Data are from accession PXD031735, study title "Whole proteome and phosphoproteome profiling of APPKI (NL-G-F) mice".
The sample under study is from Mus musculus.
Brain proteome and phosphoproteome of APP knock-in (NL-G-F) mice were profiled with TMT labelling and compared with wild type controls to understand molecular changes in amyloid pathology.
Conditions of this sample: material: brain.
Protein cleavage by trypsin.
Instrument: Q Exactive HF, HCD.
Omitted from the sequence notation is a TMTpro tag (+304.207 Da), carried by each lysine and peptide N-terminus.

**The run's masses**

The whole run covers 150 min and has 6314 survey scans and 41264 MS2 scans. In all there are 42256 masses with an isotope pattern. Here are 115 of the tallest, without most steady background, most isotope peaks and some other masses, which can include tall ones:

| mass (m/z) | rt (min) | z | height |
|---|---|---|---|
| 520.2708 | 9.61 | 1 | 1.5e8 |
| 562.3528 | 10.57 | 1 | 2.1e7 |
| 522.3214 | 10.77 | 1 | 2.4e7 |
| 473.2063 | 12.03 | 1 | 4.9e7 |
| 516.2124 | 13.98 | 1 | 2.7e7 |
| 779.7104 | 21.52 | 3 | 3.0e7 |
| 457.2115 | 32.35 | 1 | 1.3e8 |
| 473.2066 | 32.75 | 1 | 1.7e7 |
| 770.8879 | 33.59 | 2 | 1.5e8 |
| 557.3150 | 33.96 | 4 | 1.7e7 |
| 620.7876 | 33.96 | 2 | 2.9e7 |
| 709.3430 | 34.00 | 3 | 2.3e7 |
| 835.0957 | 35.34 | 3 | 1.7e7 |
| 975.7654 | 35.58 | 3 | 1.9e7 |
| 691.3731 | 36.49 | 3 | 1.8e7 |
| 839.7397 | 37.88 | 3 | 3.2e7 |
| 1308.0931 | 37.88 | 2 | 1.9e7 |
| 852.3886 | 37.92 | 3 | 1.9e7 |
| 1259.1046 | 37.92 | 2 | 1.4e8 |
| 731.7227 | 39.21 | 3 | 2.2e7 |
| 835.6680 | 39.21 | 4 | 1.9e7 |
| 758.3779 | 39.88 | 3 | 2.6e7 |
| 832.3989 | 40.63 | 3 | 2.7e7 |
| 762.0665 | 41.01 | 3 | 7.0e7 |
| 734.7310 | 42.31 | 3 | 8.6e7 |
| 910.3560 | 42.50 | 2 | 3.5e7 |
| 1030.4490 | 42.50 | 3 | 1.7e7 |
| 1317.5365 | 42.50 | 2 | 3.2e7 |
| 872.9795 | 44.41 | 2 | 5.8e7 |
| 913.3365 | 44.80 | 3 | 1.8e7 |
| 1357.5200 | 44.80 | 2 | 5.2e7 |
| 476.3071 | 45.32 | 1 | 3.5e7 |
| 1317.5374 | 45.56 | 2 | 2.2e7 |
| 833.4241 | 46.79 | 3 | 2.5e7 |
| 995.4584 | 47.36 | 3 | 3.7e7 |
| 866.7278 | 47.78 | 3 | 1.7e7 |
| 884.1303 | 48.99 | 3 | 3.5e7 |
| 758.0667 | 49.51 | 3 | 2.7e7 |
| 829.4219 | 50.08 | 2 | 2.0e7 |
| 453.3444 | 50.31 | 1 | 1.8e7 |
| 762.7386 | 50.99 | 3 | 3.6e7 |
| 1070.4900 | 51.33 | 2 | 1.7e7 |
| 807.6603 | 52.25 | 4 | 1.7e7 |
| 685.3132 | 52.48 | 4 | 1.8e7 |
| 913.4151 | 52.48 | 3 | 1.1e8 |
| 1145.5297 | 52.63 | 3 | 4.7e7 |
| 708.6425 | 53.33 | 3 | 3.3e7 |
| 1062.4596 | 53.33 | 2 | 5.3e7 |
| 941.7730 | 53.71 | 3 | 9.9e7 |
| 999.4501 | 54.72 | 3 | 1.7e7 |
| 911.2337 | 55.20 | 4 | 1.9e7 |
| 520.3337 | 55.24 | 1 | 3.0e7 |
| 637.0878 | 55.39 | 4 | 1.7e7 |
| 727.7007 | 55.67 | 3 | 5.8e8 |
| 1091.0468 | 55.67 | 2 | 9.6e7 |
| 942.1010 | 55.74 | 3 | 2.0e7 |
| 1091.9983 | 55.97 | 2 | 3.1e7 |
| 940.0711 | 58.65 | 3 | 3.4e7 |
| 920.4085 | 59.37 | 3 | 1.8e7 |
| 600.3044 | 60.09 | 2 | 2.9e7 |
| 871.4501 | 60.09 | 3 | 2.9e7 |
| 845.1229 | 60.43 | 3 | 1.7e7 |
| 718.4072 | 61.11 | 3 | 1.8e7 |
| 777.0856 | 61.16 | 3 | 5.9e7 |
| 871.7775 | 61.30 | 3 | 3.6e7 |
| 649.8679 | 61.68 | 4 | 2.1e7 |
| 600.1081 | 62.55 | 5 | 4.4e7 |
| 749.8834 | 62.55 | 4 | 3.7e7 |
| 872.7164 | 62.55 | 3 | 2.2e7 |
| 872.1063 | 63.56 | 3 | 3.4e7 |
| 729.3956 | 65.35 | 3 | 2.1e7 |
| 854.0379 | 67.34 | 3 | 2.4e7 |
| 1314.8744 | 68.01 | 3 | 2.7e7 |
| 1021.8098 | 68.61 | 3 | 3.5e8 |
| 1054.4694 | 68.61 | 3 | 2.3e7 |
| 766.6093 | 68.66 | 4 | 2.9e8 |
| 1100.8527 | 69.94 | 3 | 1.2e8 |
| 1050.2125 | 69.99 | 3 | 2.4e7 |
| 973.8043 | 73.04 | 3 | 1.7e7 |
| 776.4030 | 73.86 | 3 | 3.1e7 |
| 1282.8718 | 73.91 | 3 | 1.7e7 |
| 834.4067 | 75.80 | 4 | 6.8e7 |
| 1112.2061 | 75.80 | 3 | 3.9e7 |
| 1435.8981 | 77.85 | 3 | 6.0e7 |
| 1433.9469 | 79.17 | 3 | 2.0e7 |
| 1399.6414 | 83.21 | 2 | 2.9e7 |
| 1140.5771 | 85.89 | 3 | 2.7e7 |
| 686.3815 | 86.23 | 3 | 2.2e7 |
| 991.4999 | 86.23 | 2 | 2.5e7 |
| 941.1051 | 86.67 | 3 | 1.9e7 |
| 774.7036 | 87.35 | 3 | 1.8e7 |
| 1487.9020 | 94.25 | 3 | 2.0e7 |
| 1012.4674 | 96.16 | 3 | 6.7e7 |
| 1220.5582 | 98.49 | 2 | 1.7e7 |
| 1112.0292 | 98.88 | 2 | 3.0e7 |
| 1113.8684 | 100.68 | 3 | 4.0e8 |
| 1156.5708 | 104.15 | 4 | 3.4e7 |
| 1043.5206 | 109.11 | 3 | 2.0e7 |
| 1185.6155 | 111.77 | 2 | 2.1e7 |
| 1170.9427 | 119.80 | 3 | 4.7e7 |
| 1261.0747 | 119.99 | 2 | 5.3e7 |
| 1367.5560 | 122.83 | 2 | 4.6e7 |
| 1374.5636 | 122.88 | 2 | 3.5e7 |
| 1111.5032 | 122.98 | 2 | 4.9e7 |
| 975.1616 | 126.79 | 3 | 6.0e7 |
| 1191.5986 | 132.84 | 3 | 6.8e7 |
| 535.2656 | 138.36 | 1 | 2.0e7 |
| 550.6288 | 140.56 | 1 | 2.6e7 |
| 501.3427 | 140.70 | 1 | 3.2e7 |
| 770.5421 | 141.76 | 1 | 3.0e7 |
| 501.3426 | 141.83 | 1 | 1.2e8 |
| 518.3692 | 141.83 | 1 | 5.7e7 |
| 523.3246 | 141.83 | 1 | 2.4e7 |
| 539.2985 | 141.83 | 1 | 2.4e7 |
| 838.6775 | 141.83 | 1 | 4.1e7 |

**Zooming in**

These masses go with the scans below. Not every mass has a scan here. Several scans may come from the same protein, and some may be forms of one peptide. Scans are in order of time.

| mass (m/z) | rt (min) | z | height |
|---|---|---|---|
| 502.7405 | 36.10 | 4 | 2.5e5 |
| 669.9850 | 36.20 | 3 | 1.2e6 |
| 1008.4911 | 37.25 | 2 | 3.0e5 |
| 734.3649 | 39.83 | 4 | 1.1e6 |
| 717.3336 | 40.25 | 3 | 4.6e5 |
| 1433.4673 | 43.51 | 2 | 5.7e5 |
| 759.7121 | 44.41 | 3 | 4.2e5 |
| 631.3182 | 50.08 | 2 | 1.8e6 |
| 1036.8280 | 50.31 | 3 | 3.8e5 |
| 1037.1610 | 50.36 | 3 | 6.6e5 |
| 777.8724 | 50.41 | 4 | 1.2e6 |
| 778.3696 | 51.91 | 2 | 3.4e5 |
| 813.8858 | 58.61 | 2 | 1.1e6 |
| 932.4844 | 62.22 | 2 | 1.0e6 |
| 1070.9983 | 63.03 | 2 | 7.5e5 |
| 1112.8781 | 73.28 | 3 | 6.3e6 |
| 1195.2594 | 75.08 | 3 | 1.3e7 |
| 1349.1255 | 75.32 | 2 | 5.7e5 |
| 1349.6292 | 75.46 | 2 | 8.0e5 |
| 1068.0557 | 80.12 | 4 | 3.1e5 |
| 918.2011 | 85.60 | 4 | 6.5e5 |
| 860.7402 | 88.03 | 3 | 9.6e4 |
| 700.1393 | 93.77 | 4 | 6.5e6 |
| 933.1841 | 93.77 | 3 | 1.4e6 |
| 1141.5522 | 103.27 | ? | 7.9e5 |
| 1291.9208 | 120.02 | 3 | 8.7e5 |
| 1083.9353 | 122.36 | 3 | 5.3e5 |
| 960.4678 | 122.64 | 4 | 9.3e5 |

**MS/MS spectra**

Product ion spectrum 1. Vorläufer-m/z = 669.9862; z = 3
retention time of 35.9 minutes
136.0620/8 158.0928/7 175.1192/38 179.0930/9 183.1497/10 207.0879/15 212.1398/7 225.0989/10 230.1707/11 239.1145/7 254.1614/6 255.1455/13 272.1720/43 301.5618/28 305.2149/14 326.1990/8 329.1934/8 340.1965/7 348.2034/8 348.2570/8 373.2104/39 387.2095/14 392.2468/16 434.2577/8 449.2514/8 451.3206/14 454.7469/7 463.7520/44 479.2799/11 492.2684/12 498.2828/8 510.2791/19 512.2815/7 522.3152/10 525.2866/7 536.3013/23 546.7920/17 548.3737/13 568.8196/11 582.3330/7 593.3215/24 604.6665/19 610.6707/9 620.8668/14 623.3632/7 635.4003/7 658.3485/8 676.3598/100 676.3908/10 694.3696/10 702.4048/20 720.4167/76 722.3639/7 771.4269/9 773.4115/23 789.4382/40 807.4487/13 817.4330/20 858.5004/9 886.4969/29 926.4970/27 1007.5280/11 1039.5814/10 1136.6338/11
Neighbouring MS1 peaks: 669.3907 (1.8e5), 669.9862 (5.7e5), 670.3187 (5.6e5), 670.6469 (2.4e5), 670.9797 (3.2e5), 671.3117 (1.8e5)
Annotation: 175.1192: y1, 272.1720: y2, 510.2791: y4, 623.3632: y5, 720.4167: y6, 392.2468: b1, 479.2799: b2, 536.3013: b3, 593.3215: b4, 158.0928: y1-NH3, 254.1614: y2-H2O, 255.1455: y2-NH3, 492.2684: y4-H2O, 702.4048: y6-H2O, 789.4382: y7-H3PO4, 926.4970: y8-H3PO4, 463.7520: y8-H3PO4++, 1039.5814: y9-H3PO4, 1136.6338: y10-H3PO4, 568.8196: y10-H3PO4++, 676.3598: b5-H3PO4, 773.4115: b6-H3PO4, 886.4969: b7-H3PO4, 512.2815: b8-H3PO4++, 239.1145: int(HT), 348.2034: int(PLH), 449.2514: int(PLHT), 305.2149: tag ion
Top candidate: SSGGT[Phospho]PLHS[Phospho]PLHTPR (prob. 99%)

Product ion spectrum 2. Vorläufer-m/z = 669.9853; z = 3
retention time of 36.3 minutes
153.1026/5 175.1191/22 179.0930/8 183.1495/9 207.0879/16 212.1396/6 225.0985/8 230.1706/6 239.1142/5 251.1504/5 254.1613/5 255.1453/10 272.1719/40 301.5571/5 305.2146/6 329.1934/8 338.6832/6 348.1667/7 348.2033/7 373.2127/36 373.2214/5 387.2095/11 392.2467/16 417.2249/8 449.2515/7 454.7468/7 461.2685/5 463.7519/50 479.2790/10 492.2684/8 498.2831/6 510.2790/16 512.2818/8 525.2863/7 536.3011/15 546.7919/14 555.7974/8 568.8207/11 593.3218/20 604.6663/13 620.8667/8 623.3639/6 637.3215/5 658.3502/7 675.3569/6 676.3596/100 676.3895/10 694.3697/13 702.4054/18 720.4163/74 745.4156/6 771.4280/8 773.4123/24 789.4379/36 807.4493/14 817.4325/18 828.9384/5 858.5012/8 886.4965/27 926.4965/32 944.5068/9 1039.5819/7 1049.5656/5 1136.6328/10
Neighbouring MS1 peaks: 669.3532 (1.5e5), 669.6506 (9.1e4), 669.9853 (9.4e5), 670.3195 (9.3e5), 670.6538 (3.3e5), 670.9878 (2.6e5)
Same precursor as scan 1 and at about the same time. The peaks in common include scan 1's b2, b3, b4, y1, y2, y4, y5 and y6.
Annotation: 175.1191: y1, 272.1719: y2, 373.2214: y3, 510.2790: y4, 623.3639: y5, 720.4163: y6, 392.2467: b1, 479.2790: b2, 536.3011: b3, 593.3218: b4, 254.1613: y2-H2O, 255.1453: y2-NH3, 492.2684: y4-H2O, 702.4054: y6-H2O, 789.4379: y7-H3PO4, 926.4965: y8-H3PO4, 463.7519: y8-H3PO4++, 1039.5819: y9-H3PO4, 1136.6328: y10-H3PO4, 568.8207: y10-H3PO4++, 461.2685: b2-H2O, 676.3596: b5-H3PO4, 773.4123: b6-H3PO4, 886.4965: b7-H3PO4, 512.2818: b8-H3PO4++, 637.3215: precursor-H3PO4+++, 239.1142: int(HT), 251.1504: int(LH), 348.2033: int(PLH), 449.2515: int(PLHT), 305.2146: tag ion
Top candidate: SSGGT[Phospho]PLHS[Phospho]PLHTPR (prob. 99%)

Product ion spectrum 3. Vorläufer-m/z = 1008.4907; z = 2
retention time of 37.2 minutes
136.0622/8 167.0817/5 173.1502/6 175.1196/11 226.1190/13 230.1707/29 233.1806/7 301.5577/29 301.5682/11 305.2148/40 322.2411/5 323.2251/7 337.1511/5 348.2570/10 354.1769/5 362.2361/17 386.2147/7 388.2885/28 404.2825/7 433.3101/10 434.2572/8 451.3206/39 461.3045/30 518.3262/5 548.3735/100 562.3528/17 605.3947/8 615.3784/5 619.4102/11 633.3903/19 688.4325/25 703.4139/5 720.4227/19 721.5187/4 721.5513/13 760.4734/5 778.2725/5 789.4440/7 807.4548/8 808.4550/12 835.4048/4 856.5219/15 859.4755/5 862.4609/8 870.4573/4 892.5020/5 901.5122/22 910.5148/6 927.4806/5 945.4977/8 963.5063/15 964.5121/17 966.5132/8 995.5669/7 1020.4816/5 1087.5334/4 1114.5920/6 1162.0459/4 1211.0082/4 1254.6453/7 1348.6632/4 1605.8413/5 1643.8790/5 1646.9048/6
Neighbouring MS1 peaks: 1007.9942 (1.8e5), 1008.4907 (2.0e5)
Annotation: 451.3206: y1, 548.3735: y2, 619.4102: y3, 362.2361: b1, 461.3045: b2, 562.3528: b3, 633.3903: b4, 720.4227: b5, 807.4548: b6, 688.4325: y4-H3PO4, 856.5219: y6-H3PO4, 615.3784: b4-H2O, 789.4440: b6-H2O, 963.5063: b8-H3PO4, 433.3101: a2, 605.3947: a4, 305.2148: tag ion, 808.4550: b6 13C, 964.5121: b8-H3PO4 13C
Top candidate: GVTASSSS[Phospho]PAS[Phospho]APK via the M+1 peak (prob. 80%) or GVTASSS[Phospho]SPAS[Phospho]APK via the M+1 peak (prob. 10%)

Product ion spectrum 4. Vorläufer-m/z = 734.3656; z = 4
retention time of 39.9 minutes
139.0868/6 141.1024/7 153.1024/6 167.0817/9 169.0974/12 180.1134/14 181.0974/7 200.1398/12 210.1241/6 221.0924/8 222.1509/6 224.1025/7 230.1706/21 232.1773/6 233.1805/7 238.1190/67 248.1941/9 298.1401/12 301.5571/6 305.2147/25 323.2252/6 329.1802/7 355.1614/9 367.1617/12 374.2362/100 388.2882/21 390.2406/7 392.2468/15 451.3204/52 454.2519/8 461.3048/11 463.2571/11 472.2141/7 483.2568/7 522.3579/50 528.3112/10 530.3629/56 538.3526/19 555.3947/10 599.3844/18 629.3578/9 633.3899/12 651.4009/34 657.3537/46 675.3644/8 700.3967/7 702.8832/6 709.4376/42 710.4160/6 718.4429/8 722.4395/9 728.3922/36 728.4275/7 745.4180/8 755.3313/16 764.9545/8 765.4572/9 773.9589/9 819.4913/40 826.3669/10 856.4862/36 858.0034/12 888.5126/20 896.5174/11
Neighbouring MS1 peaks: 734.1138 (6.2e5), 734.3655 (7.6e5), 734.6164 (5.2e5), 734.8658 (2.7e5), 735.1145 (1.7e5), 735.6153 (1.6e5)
Annotation: no ion series assigned
Top candidate: no confident match

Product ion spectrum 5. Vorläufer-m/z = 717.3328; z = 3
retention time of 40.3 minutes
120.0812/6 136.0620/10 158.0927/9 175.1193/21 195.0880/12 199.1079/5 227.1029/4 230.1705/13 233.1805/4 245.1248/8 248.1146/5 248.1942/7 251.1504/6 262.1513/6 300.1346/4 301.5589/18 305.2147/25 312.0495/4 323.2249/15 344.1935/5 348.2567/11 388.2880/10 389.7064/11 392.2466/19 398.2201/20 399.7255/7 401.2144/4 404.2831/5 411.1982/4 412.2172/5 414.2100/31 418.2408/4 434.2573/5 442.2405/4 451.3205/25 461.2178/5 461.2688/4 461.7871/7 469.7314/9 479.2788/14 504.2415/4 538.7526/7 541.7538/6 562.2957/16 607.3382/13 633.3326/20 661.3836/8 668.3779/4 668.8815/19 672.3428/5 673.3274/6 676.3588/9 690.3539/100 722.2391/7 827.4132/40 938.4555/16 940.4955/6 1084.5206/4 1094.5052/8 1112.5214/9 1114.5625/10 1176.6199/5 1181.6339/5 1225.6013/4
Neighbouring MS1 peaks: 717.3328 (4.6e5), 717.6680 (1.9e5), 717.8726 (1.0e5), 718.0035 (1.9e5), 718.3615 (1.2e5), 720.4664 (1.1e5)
Annotation: 175.1193: y1, 262.1513: y2, 418.2408: y4, 562.2957: y6, 633.3326: y7, 690.3539: y8, 827.4132: y9, 414.2100: y9++, 940.4955: y10, 1114.5625: y12, 392.2466: b1, 479.2788: b2, 607.3382: b3, 158.0927: y1-NH3, 245.1248: y2-NH3, 344.1935: y3-NH3, 401.2144: y4-NH3, 672.3428: y8-H2O, 673.3274: y8-NH3, 461.2688: b2-H2O, 676.3588: b4-H3PO4, 938.4555: b6-H3PO4, 1112.5214: b8-H3PO4, 1225.6013: b9-H3PO4, 195.0880: int(HG), 251.1504: int(LH), 120.0812: imm(F), 305.2147: tag ion
Top candidate: SSQS[Phospho]FDSSLHGAGSGVSR (prob. 99%)

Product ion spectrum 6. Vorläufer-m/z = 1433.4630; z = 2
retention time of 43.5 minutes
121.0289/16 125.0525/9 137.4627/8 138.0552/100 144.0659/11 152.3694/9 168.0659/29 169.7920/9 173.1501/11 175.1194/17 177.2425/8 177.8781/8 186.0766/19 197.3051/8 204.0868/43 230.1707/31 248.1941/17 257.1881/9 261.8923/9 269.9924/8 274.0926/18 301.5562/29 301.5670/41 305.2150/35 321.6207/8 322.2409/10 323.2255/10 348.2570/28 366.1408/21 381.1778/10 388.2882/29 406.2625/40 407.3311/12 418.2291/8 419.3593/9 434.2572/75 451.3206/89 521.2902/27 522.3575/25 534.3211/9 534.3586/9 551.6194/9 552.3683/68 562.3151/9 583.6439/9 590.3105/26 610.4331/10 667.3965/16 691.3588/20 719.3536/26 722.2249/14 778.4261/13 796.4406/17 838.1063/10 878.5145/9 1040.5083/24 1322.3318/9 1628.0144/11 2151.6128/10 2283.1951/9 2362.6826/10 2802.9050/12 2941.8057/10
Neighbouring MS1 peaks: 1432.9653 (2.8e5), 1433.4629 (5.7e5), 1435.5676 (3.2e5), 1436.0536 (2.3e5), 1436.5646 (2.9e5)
Annotation: no ion series assigned
Top candidate: no confident match

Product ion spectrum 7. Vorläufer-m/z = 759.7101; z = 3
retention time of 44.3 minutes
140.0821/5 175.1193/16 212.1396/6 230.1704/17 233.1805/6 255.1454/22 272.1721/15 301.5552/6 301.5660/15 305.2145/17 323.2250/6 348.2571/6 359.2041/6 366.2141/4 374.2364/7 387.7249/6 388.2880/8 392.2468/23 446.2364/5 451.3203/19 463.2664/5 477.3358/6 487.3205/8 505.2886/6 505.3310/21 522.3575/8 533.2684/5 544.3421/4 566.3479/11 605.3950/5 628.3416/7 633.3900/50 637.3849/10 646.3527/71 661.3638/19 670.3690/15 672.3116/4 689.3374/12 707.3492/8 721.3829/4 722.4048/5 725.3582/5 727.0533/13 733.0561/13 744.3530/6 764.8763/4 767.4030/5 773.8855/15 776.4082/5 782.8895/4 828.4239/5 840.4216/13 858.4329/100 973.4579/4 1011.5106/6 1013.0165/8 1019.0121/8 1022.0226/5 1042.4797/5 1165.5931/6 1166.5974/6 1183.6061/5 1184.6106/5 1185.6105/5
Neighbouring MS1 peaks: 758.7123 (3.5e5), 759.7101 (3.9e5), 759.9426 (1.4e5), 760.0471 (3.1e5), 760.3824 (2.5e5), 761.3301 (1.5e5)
Annotation: 175.1193: y1, 272.1721: y2, 359.2041: y3, 446.2364: y4, 533.2684: y5, 646.3527: y6, 858.4329: y8, 973.4579: y9, 392.2468: b1, 505.3310: b2, 633.3900: b3, 255.1454: y2-NH3, 628.3416: y6-H2O, 744.3530: y7-NH3, 840.4216: y8-H2O, 1042.4797: y10-H3PO4, 725.3582: y14-H3PO4++, 773.8855: y15-H3PO4++, 487.3205: b2-H2O, 661.3638: b10-H3PO4++, 767.4030: b12-H3PO4++, 477.3358: a2, 605.3950: a3, 727.0533: precursor-H3PO4+++, 505.2886: int(PPPGR), 305.2145: tag ion
Top candidate: SLQPPPGRS[Phospho]DPDLSSSPR (prob. 99%)

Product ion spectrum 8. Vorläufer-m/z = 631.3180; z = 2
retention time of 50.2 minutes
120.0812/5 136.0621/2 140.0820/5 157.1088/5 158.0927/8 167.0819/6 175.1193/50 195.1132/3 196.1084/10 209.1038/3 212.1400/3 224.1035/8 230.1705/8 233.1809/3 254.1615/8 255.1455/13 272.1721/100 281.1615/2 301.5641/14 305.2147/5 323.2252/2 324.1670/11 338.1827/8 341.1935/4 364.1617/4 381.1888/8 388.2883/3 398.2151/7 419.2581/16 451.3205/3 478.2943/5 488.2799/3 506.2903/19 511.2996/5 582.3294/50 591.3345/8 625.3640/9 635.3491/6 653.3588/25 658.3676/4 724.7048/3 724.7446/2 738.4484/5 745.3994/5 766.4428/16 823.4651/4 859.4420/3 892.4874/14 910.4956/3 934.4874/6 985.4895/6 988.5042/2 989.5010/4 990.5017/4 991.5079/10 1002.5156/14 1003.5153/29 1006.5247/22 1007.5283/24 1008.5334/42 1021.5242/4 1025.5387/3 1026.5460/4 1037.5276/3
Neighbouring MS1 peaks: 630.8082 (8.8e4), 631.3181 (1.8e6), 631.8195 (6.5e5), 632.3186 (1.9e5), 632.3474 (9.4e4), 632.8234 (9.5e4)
Annotation: 175.1193: y1, 272.1721: y2, 419.2581: b1, 506.2903: b2, 653.3588: b3, 766.4428: b4, 823.4651: b5, 157.1088: y1-H2O, 158.0927: y1-NH3, 254.1615: y2-H2O, 255.1455: y2-NH3, 341.1935: y3-H3PO4, 398.2151: y4-H3PO4, 511.2996: y5-H3PO4, 658.3676: y6-H3PO4, 745.3994: y7-H3PO4, 488.2799: b2-H2O, 635.3491: b3-H2O, 892.4874: b6-H3PO4, 478.2943: a2, 625.3640: a3, 738.4484: a4, 582.3294: precursor-H3PO4++, 120.0812: imm(F), 305.2147: tag ion
Top candidate: NSFLGS[Phospho]PR (prob. 99%)

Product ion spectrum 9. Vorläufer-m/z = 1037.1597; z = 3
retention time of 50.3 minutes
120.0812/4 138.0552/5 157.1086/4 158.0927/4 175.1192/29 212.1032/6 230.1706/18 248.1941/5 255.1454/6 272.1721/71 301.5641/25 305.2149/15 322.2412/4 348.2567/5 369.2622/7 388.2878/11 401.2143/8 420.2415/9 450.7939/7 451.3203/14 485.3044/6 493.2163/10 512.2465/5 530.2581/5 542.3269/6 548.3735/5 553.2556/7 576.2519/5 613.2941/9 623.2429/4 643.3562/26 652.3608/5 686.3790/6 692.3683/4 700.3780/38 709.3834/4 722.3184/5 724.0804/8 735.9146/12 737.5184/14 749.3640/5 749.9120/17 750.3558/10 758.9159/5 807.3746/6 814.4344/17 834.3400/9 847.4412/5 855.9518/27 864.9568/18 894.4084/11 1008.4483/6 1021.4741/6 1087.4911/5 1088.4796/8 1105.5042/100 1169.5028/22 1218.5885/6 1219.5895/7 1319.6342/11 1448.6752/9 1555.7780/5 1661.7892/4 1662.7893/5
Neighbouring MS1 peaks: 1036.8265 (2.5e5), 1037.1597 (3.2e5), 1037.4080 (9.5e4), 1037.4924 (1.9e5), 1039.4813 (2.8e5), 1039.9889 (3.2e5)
Annotation: 175.1192: y1, 272.1721: y2, 401.2143: y3, 530.2581: y4, 1169.5028: y10, 737.5184: b1, 369.2622: b1++, 450.7939: b2++, 749.3640: b7++, 157.1086: y1-H2O, 158.0927: y1-NH3, 255.1454: y2-NH3, 512.2465: y4-H2O, 613.2941: y5-CH4SO, 750.3558: y6-CH4SO, 807.3746: y7-CH4SO, 894.4084: y8-CH4SO, 1008.4483: y9-CH4SO, 1105.5042: y10-CH4SO, 576.2519: y10-H2O++, 1218.5885: y11-CH4SO, 1319.6342: y12-CH4SO, 1448.6752: y13-CH4SO, 1661.7892: y15-CH4SO, 485.3044: b3-H3PO4++, 542.3269: b4-H3PO4++, 643.3562: b6-H3PO4++, 700.3780: b7-H3PO4++, 749.9120: b8-H3PO4++, 814.4344: b9-H3PO4++, 864.9568: b10-H3PO4++, 212.1032: int(PN), 493.2163: int(PNSGH), 305.2149: tag ion, 1219.5895: y11-CH4SO 13C, 1662.7893: y15-CH4SO 13C
Top candidate: KYS[Phospho]NSDNVETIPNSGHM[Oxidation]EEPR via the M+1 peak (prob. 98%)

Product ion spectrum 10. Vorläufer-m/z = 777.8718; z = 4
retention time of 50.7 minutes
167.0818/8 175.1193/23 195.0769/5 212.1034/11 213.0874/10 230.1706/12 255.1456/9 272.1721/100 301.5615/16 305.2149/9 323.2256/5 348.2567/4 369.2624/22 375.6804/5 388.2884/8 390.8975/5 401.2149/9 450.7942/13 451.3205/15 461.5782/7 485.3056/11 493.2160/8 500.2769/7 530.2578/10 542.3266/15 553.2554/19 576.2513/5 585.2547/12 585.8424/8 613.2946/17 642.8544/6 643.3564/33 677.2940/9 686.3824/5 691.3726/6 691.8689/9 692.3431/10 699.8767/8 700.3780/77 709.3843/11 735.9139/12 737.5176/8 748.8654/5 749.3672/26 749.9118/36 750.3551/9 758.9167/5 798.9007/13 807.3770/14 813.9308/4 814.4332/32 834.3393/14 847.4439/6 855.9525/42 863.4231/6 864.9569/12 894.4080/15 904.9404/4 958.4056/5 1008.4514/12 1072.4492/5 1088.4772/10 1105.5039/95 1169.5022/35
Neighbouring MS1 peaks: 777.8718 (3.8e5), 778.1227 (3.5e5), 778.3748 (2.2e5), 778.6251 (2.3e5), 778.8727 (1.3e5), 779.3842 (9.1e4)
Annotation: 175.1193: y1, 272.1721: y2, 401.2149: y3, 530.2578: y4, 677.2940: y5, 958.4056: y8, 1072.4492: y9, 1169.5022: y10, 585.2547: y10++, 737.5176: b1, 369.2624: b1++, 450.7942: b2++, 692.3431: b6++, 749.3672: b7++, 798.9007: b8++, 863.4231: b9++, 255.1456: y2-NH3, 613.2946: y5-CH4SO, 750.3551: y6-CH4SO, 807.3770: y7-CH4SO, 894.4080: y8-CH4SO, 1008.4514: y9-CH4SO, 1105.5039: y10-CH4SO, 553.2554: y10-CH4SO++, 576.2513: y10-H2O++, 485.3056: b3-H3PO4++, 542.3266: b4-H3PO4++, 585.8424: b5-H3PO4++, 643.3564: b6-H3PO4++, 700.3780: b7-H3PO4++, 749.9118: b8-H3PO4++, 814.4332: b9-H3PO4++, 864.9569: b10-H3PO4++, 904.9404: b10-H2O++, 212.1034: int(PN), 493.2160: int(PNSGH), 305.2149: tag ion
Top candidate: KYS[Phospho]NSDNVETIPNSGHM[Oxidation]EEPR (prob. 98%)

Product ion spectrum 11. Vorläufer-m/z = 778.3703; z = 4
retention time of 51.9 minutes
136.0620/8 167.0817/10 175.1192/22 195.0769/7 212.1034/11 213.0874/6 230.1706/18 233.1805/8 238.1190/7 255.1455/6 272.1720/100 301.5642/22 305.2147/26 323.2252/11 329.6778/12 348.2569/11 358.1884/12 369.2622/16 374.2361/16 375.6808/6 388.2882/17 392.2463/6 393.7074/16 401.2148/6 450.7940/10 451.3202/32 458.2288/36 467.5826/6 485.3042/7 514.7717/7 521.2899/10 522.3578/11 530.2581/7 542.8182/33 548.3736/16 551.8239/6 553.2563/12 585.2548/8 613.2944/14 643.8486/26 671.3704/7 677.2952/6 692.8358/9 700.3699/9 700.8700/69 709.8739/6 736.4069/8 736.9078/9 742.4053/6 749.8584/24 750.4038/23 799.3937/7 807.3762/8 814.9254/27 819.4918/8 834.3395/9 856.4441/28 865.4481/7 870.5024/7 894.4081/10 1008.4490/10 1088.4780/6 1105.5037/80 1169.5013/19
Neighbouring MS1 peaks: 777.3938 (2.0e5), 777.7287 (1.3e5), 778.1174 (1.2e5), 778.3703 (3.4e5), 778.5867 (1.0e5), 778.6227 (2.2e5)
Annotation: 175.1192: y1, 272.1720: y2, 401.2148: y3, 530.2581: y4, 677.2952: y5, 1169.5013: y10, 585.2548: y10++, 369.2622: b1++, 450.7940: b2++, 551.8239: b4++, 709.8739: b7++, 255.1455: y2-NH3, 613.2944: y5-CH4SO, 807.3762: y7-CH4SO, 894.4081: y8-CH4SO, 1008.4490: y9-CH4SO, 1105.5037: y10-CH4SO, 553.2563: y10-CH4SO++, 485.3042: b3-H2O++, 542.8182: b4-H2O++, 643.8486: b6-H2O++, 700.8700: b7-H2O++, 750.4038: b8-H2O++, 814.9254: b9-H2O++, 865.4481: b10-H3PO4++, 305.2147: tag ion
Top candidate: KYSN[Deamidated]SDNVET[Phospho]IPNSGHM[Oxidation]EEPR via the M+1 peak (prob. 65%) or KYS[Phospho]NSDNVETIPNSGHM[Oxidation]EEPR via the M+2 peak (prob. 10%) or KYSNSDN[Deamidated]VET[Phospho]IPNSGHM[Oxidation]EEPR via the M+1 peak (prob. 5%) or something else (prob. 20%)

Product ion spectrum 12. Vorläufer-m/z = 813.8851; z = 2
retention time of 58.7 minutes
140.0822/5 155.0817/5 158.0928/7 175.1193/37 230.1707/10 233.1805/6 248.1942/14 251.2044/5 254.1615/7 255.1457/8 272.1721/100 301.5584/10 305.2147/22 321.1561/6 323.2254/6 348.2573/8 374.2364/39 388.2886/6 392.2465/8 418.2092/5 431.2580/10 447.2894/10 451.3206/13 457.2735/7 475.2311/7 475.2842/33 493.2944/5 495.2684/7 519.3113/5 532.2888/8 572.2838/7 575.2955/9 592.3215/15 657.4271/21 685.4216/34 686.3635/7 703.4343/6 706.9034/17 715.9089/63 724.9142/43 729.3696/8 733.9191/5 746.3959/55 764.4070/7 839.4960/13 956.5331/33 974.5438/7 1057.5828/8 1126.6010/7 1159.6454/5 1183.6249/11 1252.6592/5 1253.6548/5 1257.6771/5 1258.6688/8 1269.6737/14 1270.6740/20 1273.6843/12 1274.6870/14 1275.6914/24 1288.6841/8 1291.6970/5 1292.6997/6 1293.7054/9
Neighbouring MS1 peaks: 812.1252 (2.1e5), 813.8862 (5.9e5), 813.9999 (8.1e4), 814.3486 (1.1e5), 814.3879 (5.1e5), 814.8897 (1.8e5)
Annotation: 175.1193: y1, 272.1721: y2, 158.0928: y1-NH3, 254.1615: y2-H2O, 255.1457: y2-NH3, 495.2684: y5-H3PO4, 592.3215: y6-H3PO4, 746.3959: y8-H3PO4, 956.5331: y10-H3PO4, 1057.5828: y11-H3PO4, 475.2842: b2-H3PO4, 685.4216: b4-H3PO4, 839.4960: b6-H3PO4, 305.2147: tag ion
Top candidate: S[Phospho]TPLPGPPGS[Phospho]PR (prob. 60%) or ST[Phospho]PLPGPPGS[Phospho]PR (prob. 35%)

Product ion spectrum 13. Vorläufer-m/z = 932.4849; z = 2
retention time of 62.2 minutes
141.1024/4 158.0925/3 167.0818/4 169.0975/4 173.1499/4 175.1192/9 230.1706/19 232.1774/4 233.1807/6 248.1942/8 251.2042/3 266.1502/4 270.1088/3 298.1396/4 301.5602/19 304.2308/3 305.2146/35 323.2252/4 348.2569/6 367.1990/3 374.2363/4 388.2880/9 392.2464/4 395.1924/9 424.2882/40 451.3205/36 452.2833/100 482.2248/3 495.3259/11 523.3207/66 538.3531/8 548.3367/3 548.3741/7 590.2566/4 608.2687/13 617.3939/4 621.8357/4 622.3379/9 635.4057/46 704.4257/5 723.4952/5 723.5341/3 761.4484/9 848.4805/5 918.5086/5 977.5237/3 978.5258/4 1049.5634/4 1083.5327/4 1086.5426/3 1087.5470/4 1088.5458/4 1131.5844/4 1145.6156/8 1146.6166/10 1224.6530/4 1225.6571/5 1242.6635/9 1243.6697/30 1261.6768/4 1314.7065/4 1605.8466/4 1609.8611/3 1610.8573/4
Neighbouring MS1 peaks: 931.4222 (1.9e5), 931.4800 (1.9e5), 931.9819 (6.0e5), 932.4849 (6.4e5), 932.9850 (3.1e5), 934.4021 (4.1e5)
Annotation: 451.3205: y1, 538.3531: y2, 635.4057: y3, 452.2833: b1, 523.3207: b2, 617.3939: y3-H2O, 704.4257: y4-H3PO4, 761.4484: y5-H3PO4, 848.4805: y6-H3PO4, 977.5237: y7-H3PO4, 1145.6156: y9-H3PO4, 1242.6635: y10-H3PO4, 621.8357: y10-H3PO4++, 424.2882: a1, 495.3259: a2, 141.1024: int(AP-CO), 169.0975: int(AP), 266.1502: int(APP), 298.1396: int(PAE), 395.1924: int(PPAE), 482.2248: int(PPAES), 305.2146: tag ion, 622.3379: y10-H3PO4++ 13C, 978.5258: y7-H3PO4 13C, 1146.6166: y9-H3PO4 13C, 1243.6697: y10-H3PO4 13C
Top candidate: FAPPAESGS[Phospho]PSK via the M+1 peak (prob. 95%)

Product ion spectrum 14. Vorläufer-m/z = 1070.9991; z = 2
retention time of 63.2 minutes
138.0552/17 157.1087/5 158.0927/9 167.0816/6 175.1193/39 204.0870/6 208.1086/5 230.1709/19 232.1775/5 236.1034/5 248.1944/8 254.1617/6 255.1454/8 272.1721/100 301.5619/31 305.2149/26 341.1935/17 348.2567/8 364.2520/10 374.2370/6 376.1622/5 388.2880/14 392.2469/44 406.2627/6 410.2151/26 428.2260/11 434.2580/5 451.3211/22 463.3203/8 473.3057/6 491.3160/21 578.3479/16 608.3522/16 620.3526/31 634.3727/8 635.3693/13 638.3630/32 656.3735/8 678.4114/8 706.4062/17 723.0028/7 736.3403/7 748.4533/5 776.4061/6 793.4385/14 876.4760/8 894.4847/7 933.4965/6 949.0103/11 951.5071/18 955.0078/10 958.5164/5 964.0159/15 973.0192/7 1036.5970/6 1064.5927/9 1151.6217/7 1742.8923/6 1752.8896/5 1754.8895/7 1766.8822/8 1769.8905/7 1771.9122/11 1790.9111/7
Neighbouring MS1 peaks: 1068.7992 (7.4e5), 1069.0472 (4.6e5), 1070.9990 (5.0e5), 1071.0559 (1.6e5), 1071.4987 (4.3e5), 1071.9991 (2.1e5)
Annotation: 175.1193: y1, 272.1721: y2, 736.3403: y6, 392.2469: b1, 491.3160: b2, 578.3479: b3, 635.3693: b4, 706.4062: b5, 793.4385: b6, 894.4847: b7, 951.5071: b8, 1064.5927: b9, 1151.6217: b10, 157.1087: y1-H2O, 158.0927: y1-NH3, 254.1617: y2-H2O, 255.1454: y2-NH3, 341.1935: y3-H3PO4, 428.2260: y4-H3PO4, 638.3630: y6-H3PO4, 473.3057: b2-H2O, 876.4760: b7-H2O, 933.4965: b8-H2O, 364.2520: a1, 463.3203: a2, 678.4114: a5, 1036.5970: a9, 305.2149: tag ion
Top candidate: SVSGASTGLSSS[Phospho]PLSS[Phospho]PR (prob. 90%) or SVSGASTGLSS[Phospho]SPLSS[Phospho]PR (prob. 10%)

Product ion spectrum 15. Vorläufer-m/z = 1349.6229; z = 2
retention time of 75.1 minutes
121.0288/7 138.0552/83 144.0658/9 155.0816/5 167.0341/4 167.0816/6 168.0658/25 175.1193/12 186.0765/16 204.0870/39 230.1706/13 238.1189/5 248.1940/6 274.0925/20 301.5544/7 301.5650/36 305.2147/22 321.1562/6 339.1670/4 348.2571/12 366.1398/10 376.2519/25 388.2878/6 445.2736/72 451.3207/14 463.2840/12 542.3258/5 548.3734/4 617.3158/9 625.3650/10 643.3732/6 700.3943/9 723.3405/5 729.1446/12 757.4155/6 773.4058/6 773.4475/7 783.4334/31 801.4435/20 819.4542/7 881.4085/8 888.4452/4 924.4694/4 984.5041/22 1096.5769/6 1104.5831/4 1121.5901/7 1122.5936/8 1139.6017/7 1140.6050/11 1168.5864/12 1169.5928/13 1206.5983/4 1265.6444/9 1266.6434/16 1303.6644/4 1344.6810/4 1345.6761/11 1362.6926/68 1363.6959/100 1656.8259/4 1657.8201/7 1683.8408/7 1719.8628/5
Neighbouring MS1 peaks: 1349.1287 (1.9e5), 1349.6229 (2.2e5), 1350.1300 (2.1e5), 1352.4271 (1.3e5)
Annotation: 175.1193: y1, 617.3158: y6, 773.4058: y8, 984.5041: y11, 1168.5864: y13, 1265.6444: y14, 1362.6926: y15, 376.2519: b1, 1344.6810: y15-H2O, 1345.6761: y15-NH3, 445.2736: b2-H3PO4, 542.3258: b3-H3PO4, 643.3732: b4-H3PO4, 723.3405: b4-H2O, 700.3943: b5-H3PO4, 801.4435: b6-H3PO4, 881.4085: b6-H2O, 348.2571: a1, 339.1670: int(PSPG), 305.2147: tag ion, 1169.5928: y13 13C, 1266.6434: y14 13C, 1363.6959: y15 13C
Top candidate: AS[Phospho]PTGTPGTT[Phospho]PPPSPGGGVGGAAWR via the M+1 peak (prob. 70%) or ASPT[Phospho]GTPGTT[Phospho]PPPSPGGGVGGAAWR via the M+1 peak (prob. 10%) or AS[Phospho]PTGTPGT[Phospho]TPPPSPGGGVGGAAWR via the M+1 peak (prob. 5%)

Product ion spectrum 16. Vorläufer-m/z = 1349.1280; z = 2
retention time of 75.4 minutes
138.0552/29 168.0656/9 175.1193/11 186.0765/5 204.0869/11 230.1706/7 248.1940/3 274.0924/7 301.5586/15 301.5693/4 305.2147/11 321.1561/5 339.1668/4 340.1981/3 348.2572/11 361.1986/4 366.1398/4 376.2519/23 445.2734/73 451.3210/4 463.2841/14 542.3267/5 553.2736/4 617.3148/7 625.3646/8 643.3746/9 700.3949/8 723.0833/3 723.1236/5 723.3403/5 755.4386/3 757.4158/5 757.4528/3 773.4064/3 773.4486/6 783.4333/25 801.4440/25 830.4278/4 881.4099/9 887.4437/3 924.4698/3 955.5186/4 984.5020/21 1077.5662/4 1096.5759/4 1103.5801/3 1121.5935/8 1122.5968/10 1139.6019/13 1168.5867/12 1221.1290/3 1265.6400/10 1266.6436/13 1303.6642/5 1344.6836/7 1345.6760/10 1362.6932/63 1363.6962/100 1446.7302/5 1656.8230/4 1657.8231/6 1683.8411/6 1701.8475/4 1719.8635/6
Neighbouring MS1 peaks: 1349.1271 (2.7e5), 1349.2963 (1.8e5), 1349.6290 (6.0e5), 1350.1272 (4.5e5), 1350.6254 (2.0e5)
Annotation: 175.1193: y1, 361.1986: y2, 617.3148: y6, 773.4064: y8, 830.4278: y9, 887.4437: y10, 984.5020: y11, 1168.5867: y13, 1265.6400: y14, 1362.6932: y15, 376.2519: b1, 1344.6836: y15-H2O, 1345.6760: y15-NH3, 445.2734: b2-H3PO4, 542.3267: b3-H3PO4, 643.3746: b4-H3PO4, 723.3403: b4-H2O, 700.3949: b5-H3PO4, 801.4440: b6-H3PO4, 881.4099: b6-H2O, 955.5186: b8-H3PO4, 348.2572: a1, 339.1668: int(PSPG), 305.2147: tag ion, 1266.6436: y14 13C, 1363.6962: y15 13C
Top candidate: AS[Phospho]PTGTPGTT[Phospho]PPPSPGGGVGGAAWR (prob. 80%) or ASPT[Phospho]GTPGTT[Phospho]PPPSPGGGVGGAAWR (prob. 5%) or AS[Phospho]PTGTPGT[Phospho]TPPPSPGGGVGGAAWR (prob. 5%)

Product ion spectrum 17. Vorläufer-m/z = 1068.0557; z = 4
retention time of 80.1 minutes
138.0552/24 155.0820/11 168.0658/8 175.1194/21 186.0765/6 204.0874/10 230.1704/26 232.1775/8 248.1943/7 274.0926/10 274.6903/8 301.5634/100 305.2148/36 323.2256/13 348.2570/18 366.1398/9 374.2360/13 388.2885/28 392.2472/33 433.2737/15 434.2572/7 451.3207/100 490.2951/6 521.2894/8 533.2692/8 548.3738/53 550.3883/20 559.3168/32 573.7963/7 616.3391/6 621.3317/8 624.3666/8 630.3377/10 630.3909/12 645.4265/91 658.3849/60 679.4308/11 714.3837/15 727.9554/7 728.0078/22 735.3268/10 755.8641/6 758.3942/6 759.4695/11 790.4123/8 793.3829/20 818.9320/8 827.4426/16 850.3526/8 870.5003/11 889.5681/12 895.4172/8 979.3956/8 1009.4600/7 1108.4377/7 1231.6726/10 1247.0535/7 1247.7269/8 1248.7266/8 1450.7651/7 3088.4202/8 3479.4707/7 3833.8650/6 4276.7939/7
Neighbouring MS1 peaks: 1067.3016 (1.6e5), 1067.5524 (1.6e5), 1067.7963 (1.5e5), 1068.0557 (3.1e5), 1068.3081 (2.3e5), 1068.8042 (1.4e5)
Annotation: no ion series assigned
Top candidate: no peptide assigned

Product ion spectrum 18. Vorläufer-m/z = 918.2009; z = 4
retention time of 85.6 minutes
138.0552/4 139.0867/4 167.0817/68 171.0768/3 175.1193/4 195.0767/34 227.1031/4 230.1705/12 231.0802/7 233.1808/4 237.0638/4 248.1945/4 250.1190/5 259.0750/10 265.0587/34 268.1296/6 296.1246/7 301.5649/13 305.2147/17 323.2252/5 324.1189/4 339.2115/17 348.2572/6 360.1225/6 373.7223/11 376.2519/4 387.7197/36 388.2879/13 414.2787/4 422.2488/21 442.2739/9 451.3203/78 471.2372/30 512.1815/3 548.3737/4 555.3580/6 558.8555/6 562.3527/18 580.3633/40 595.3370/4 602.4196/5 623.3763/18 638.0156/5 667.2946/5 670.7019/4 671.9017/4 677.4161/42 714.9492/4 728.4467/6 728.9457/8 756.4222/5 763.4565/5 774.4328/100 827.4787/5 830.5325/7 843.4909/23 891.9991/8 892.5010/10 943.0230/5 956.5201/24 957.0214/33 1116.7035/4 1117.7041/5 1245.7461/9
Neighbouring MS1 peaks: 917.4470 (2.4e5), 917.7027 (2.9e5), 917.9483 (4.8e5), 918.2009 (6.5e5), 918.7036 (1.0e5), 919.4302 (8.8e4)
Annotation: 451.3203: y1, 843.4909: b6, 305.2147: tag ion
Top candidate: GSPLSPQSSIDSELSTSELEDDSISMGYK via the M+2 peak (prob. 30%) or GSPLSPQ[Deamidated]SSIDSELSTSELEDDSISMGYK via the M+1 peak (prob. 25%) or something else (prob. 45%)

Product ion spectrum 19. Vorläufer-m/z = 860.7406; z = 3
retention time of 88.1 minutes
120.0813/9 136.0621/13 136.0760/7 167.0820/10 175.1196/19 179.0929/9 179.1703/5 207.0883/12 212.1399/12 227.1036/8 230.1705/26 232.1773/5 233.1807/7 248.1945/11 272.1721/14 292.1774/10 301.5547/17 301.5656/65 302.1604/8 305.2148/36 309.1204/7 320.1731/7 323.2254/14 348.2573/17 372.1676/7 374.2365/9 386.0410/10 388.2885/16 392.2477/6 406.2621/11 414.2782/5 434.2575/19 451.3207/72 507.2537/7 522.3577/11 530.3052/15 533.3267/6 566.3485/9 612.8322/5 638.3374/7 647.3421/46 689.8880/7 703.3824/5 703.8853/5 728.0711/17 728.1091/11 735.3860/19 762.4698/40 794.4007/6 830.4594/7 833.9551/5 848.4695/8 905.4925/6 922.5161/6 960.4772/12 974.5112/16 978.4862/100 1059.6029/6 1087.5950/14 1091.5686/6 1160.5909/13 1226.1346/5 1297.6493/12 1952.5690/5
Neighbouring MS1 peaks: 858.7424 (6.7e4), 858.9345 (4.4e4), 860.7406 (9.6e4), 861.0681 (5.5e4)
Annotation: 175.1196: y1, 507.2537: y5, 794.4007: y8, 978.4862: y10, 1091.5686: y11, 434.2575: b1, 533.3267: b2, 735.3860: b4, 848.4695: b5, 905.4925: b6, 960.4772: y10-H2O, 1160.5909: y12-H3PO4, 1297.6493: y13-H3PO4, 830.4594: b5-H2O, 974.5112: b7-H3PO4, 1087.5950: b8-H3PO4, 612.8322: b9-H3PO4++, 406.2621: a1, 305.2148: tag ion
Top candidate: EVDSLGS[Phospho]IHS[Phospho]IPSTSVSTGSR (prob. 99%)

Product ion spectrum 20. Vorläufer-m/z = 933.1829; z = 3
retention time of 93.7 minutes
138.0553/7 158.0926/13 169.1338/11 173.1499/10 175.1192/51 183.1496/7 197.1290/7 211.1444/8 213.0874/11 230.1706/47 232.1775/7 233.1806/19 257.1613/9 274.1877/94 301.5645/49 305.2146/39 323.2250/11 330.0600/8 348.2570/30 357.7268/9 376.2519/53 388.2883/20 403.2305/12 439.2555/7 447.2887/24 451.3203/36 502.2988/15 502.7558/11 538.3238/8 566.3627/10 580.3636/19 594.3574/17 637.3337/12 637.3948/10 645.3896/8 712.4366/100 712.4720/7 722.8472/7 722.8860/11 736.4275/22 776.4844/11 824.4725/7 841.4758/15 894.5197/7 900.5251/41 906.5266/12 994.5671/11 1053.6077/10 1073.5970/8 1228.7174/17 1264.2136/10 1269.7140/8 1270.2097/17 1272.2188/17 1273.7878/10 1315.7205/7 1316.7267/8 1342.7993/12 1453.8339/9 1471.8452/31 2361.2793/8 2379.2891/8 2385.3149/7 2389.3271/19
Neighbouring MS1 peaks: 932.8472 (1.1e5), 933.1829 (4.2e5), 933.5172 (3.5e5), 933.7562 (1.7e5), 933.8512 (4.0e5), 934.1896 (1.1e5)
Annotation: 175.1192: y1, 274.1877: y2, 403.2305: y3, 502.2988: y4, 712.4366: y6, 841.4758: y7, 1273.7878: y8, 637.3948: y8++, 376.2519: b1, 447.2887: b2, 594.3574: b3, 1228.7174: b6, 158.0926: y1-NH3, 257.1613: y2-NH3, 1342.7993: y9-H3PO4, 1471.8452: y10-H3PO4, 736.4275: y10-H3PO4++, 1053.6077: y13-H3PO4++, 994.5671: b10-H3PO4++, 348.2570: a1, 566.3627: a3, 900.5251: precursor-H3PO4+++, 183.1496: int(PI-CO), 211.1444: int(PI), 439.2555: int(EPIV), 538.3238: int(PIVEV), 305.2146: tag ion
Top candidate: AAFSKDES[Phospho]KEPIVEVR (prob. 99%)

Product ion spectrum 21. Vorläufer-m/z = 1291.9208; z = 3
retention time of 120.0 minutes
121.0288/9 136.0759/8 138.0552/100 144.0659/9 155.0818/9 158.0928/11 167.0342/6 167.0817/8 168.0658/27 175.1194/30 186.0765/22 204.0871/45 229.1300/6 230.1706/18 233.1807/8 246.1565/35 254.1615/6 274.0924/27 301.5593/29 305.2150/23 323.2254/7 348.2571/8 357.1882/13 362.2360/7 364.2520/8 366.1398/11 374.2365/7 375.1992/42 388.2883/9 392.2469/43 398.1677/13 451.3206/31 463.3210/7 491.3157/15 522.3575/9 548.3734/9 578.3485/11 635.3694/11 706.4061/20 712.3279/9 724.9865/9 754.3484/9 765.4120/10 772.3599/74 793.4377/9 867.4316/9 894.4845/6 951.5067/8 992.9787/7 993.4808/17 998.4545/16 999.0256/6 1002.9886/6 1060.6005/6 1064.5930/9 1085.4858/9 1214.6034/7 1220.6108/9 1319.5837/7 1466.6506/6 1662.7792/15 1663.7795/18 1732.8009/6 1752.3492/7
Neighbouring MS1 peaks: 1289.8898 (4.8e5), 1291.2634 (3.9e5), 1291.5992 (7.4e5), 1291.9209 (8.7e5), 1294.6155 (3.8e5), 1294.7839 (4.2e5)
Annotation: 175.1194: y1, 246.1565: y2, 375.1992: y3, 772.3599: y8, 998.4545: y10, 1085.4858: y11, 1319.5837: y13, 1466.6506: y14, 1662.7792: y16, 392.2469: b1, 491.3157: b2, 578.3485: b3, 635.3694: b4, 706.4061: b5, 793.4377: b6, 894.4845: b7, 951.5067: b8, 1064.5930: b9, 158.0928: y1-NH3, 229.1300: y2-NH3, 357.1882: y3-H2O, 754.3484: y8-H2O, 992.9787: y19-H3PO4++, 364.2520: a1, 463.3210: a2, 155.0818: int(PG), 254.1615: int(PR), 398.1677: int(PGAGD), 305.2150: tag ion, 993.4808: y19-H3PO4++ 13C, 1663.7795: y16 13C
Top candidate: SVSGASTGLSSSPLSS[Phospho]PRS[Phospho]PVFSFSPEPGAGDEAR via the M+2 peak (prob. 35%) or SVSGASTGLSSS[Phospho]PLSSPRS[Phospho]PVFSFSPEPGAGDEAR via the M+2 peak (prob. 25%) or SVSGASTGLS[Phospho]SSPLSSPRS[Phospho]PVFSFSPEPGAGDEAR via the M+2 peak (prob. 10%) or SVSGASTGLSS[Phospho]SPLSSPRS[Phospho]PVFSFSPEPGAGDEAR via the M+2 peak (prob. 10%) or something else (prob. 20%)

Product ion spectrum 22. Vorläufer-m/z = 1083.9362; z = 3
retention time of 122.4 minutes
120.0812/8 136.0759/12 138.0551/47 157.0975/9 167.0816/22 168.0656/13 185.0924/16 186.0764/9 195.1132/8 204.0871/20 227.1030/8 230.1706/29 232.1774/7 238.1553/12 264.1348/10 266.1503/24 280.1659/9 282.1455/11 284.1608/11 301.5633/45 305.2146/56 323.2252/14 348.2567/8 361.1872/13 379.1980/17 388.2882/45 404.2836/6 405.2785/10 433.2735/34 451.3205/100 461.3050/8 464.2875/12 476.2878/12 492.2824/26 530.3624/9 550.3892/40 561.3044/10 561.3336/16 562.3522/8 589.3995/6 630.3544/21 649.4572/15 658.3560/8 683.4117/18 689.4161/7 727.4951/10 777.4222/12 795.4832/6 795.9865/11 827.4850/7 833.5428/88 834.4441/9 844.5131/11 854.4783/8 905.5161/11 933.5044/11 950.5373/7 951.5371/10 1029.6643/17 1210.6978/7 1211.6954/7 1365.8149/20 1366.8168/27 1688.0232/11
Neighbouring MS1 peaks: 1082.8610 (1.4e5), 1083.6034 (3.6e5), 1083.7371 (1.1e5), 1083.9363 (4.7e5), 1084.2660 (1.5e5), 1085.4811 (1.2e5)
Annotation: 451.3205: y1, 550.3892: y2, 649.4572: y3, 833.5428: y5, 1029.6643: y7, 433.2735: b1, 561.3336: b2, 795.4832: y13-H3PO4++, 630.3544: b3-H3PO4, 777.4222: b4-H3PO4, 834.4441: b5-H3PO4, 933.5044: b6-H3PO4, 1365.8149: b7-H3PO4, 683.4117: b7-H3PO4++, 405.2785: a1, 266.1503: int(SPV-H2O), 284.1608: int(SPV), 589.3995: int(GVK), 120.0812: imm(F), 305.2146: tag ion, 795.9865: y13-H3PO4++ 13C, 1366.8168: b7-H3PO4 13C
Top candidate: QQS[Phospho]FGVKPPPS[Phospho]PLSPVPSVVK via the M+2 peak (prob. 50%) or QQS[Phospho]FGVKPPPSPLS[Phospho]PVPSVVK via the M+2 peak (prob. 45%)

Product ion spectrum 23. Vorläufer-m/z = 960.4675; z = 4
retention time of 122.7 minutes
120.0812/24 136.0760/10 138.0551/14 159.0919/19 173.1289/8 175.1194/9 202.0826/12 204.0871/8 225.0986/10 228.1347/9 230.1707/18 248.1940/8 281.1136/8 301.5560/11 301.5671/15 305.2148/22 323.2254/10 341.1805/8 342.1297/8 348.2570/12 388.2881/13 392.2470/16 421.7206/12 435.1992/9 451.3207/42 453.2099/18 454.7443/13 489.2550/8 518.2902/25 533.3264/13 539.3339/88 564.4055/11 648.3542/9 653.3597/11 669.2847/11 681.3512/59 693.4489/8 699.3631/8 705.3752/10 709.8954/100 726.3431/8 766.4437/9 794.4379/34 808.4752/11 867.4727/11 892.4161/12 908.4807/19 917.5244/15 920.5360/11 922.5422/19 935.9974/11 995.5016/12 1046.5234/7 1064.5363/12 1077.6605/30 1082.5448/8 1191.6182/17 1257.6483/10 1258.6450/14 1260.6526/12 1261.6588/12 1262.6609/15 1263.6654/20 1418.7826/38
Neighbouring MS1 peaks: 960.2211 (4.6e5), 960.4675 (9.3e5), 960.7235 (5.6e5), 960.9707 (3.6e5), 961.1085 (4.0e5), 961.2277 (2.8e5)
Annotation: 451.3207: y1, 564.4055: y2, 693.4489: y3, 808.4752: y4, 1077.6605: y6, 539.3339: y6++, 1418.7826: y9, 709.8954: y9++, 867.4727: y12++, 935.9974: y13++, 392.2470: b1, 892.4161: b5, 518.2902: b3-H3PO4, 681.3512: b4-H3PO4, 794.4379: b5-H3PO4, 908.4807: b6-H3PO4, 1082.5448: b8-H3PO4, 202.0826: int(NS), 225.0986: int(HS), 228.1347: int(LN), 342.1297: int(DPE), 453.2099: int(HSLD), 726.3431: int(PEDIRD), 136.0760: imm(Y), 159.0919: imm(W), 305.2148: tag ion
Top candidate: SGS[Phospho]YLNSSINSAWSEHSLDPEDIRDELK via the M+1 peak (prob. 95%)

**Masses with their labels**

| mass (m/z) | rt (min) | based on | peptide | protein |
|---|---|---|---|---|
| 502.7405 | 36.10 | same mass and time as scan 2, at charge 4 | SSGGT[Phospho]PLHS[Phospho]PLHTPR | Brsk1 |
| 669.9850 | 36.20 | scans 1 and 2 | SSGGT[Phospho]PLHS[Phospho]PLHTPR | Brsk1 |
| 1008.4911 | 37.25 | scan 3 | GVTASSSS[Phospho]PAS[Phospho]APK via the M+1 peak (site uncertain) | Ncam1 |
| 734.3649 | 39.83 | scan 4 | not assigned | - |
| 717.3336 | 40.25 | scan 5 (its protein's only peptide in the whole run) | SSQS[Phospho]FDSSLHGAGSGVSR | Slain1 (rests on one peptide) |
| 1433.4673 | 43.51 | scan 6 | not assigned | - |
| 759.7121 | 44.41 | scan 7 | SLQPPPGRS[Phospho]DPDLSSSPR | Brsk1 |
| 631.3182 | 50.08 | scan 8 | NSFLGS[Phospho]PR | Brsk1 (or a close relative) |
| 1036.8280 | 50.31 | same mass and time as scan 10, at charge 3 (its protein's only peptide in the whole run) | KYS[Phospho]NSDNVETIPNSGHM[Oxidation]EEPR | Gpr158 (rests on one peptide) |
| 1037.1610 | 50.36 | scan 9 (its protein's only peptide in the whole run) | KYS[Phospho]NSDNVETIPNSGHM[Oxidation]EEPR via the M+1 peak | Gpr158 (rests on one peptide) |
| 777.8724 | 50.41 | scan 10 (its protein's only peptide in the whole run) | KYS[Phospho]NSDNVETIPNSGHM[Oxidation]EEPR | Gpr158 (rests on one peptide) |
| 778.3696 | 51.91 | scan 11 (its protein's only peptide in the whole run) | KYSN[Deamidated]SDNVET[Phospho]IPNSGHM[Oxidation]EEPR via the M+1 peak (uncertain) | Gpr158, if the peptide is right (rests on one peptide) |
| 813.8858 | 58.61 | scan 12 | S[Phospho]TPLPGPPGS[Phospho]PR (site uncertain) | Brsk1 |
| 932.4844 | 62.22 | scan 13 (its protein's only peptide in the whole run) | FAPPAESGS[Phospho]PSK via the M+1 peak | Raph1 (rests on one peptide) |
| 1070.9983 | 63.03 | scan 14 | SVSGASTGLSSS[Phospho]PLSS[Phospho]PR (site uncertain) | Brsk1 |
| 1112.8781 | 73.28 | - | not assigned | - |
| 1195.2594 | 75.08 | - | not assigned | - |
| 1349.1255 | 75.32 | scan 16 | AS[Phospho]PTGTPGTT[Phospho]PPPSPGGGVGGAAWR (site uncertain) | Brsk1 |
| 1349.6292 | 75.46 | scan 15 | AS[Phospho]PTGTPGTT[Phospho]PPPSPGGGVGGAAWR via the M+1 peak (site uncertain) | Brsk1 |
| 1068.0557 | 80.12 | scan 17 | not assigned | - |
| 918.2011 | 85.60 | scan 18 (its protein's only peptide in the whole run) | GSPLSPQSSIDSELSTSELEDDSISMGYK via the M+2 peak (only a guess) | Slain1, if the peptide is right (rests on one peptide) |
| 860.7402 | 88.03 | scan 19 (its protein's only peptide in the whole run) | EVDSLGS[Phospho]IHS[Phospho]IPSTSVSTGSR | Taok3 (rests on one peptide) |
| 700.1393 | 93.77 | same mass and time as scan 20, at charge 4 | AAFSKDES[Phospho]KEPIVEVR | Ncam1 |
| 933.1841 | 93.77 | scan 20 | AAFSKDES[Phospho]KEPIVEVR | Ncam1 |
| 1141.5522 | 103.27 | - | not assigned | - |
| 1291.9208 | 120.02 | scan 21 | SVSGASTGLSSSPLSS[Phospho]PRS[Phospho]PVFSFSPEPGAGDEAR via the M+2 peak (only a guess) | Brsk1, if the peptide is right |
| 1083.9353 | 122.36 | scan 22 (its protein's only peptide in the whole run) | QQS[Phospho]FGVKPPPS[Phospho]PLSPVPSVVK via the M+2 peak (site uncertain) | Raph1 (rests on one peptide) |
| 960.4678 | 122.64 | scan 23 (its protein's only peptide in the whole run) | SGS[Phospho]YLNSSINSAWSEHSLDPEDIRDELK via the M+1 peak | Gpr158 (rests on one peptide) |

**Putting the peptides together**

- Scans 1, 2, 7, 8, 12, 14, 15 and 16: 6 peptides of Serine/threonine-protein kinase BRSK1 (Brsk1, Q5RJI5). These scans cover residues 432-449, 499-550, 558-565 and 743-760 of its 778 residues. 1 of the peptides could also come from a close relative. Scan 21 may belong here too.
- Scans 3 and 20: 2 peptides of Neural cell adhesion molecule 1 (Ncam1, P13595). These scans cover residues 767-782 and 880-893 of its 1115 residues.
- Scans 9, 10 and 23: 2 peptides of Metabotropic glycine receptor (Gpr158, Q8C419). These scans cover residues 692-719 and 942-962 of its 1200 residues. Scan 11 may belong here too.
- Scans 13 and 22: 2 peptides of Ras association (RalGDS/AF-6) and pleckstrin homology domains 1 (Raph1, F2Z3U3). These scans cover residues 848-868 and 1019-1030 of its 1266 residues.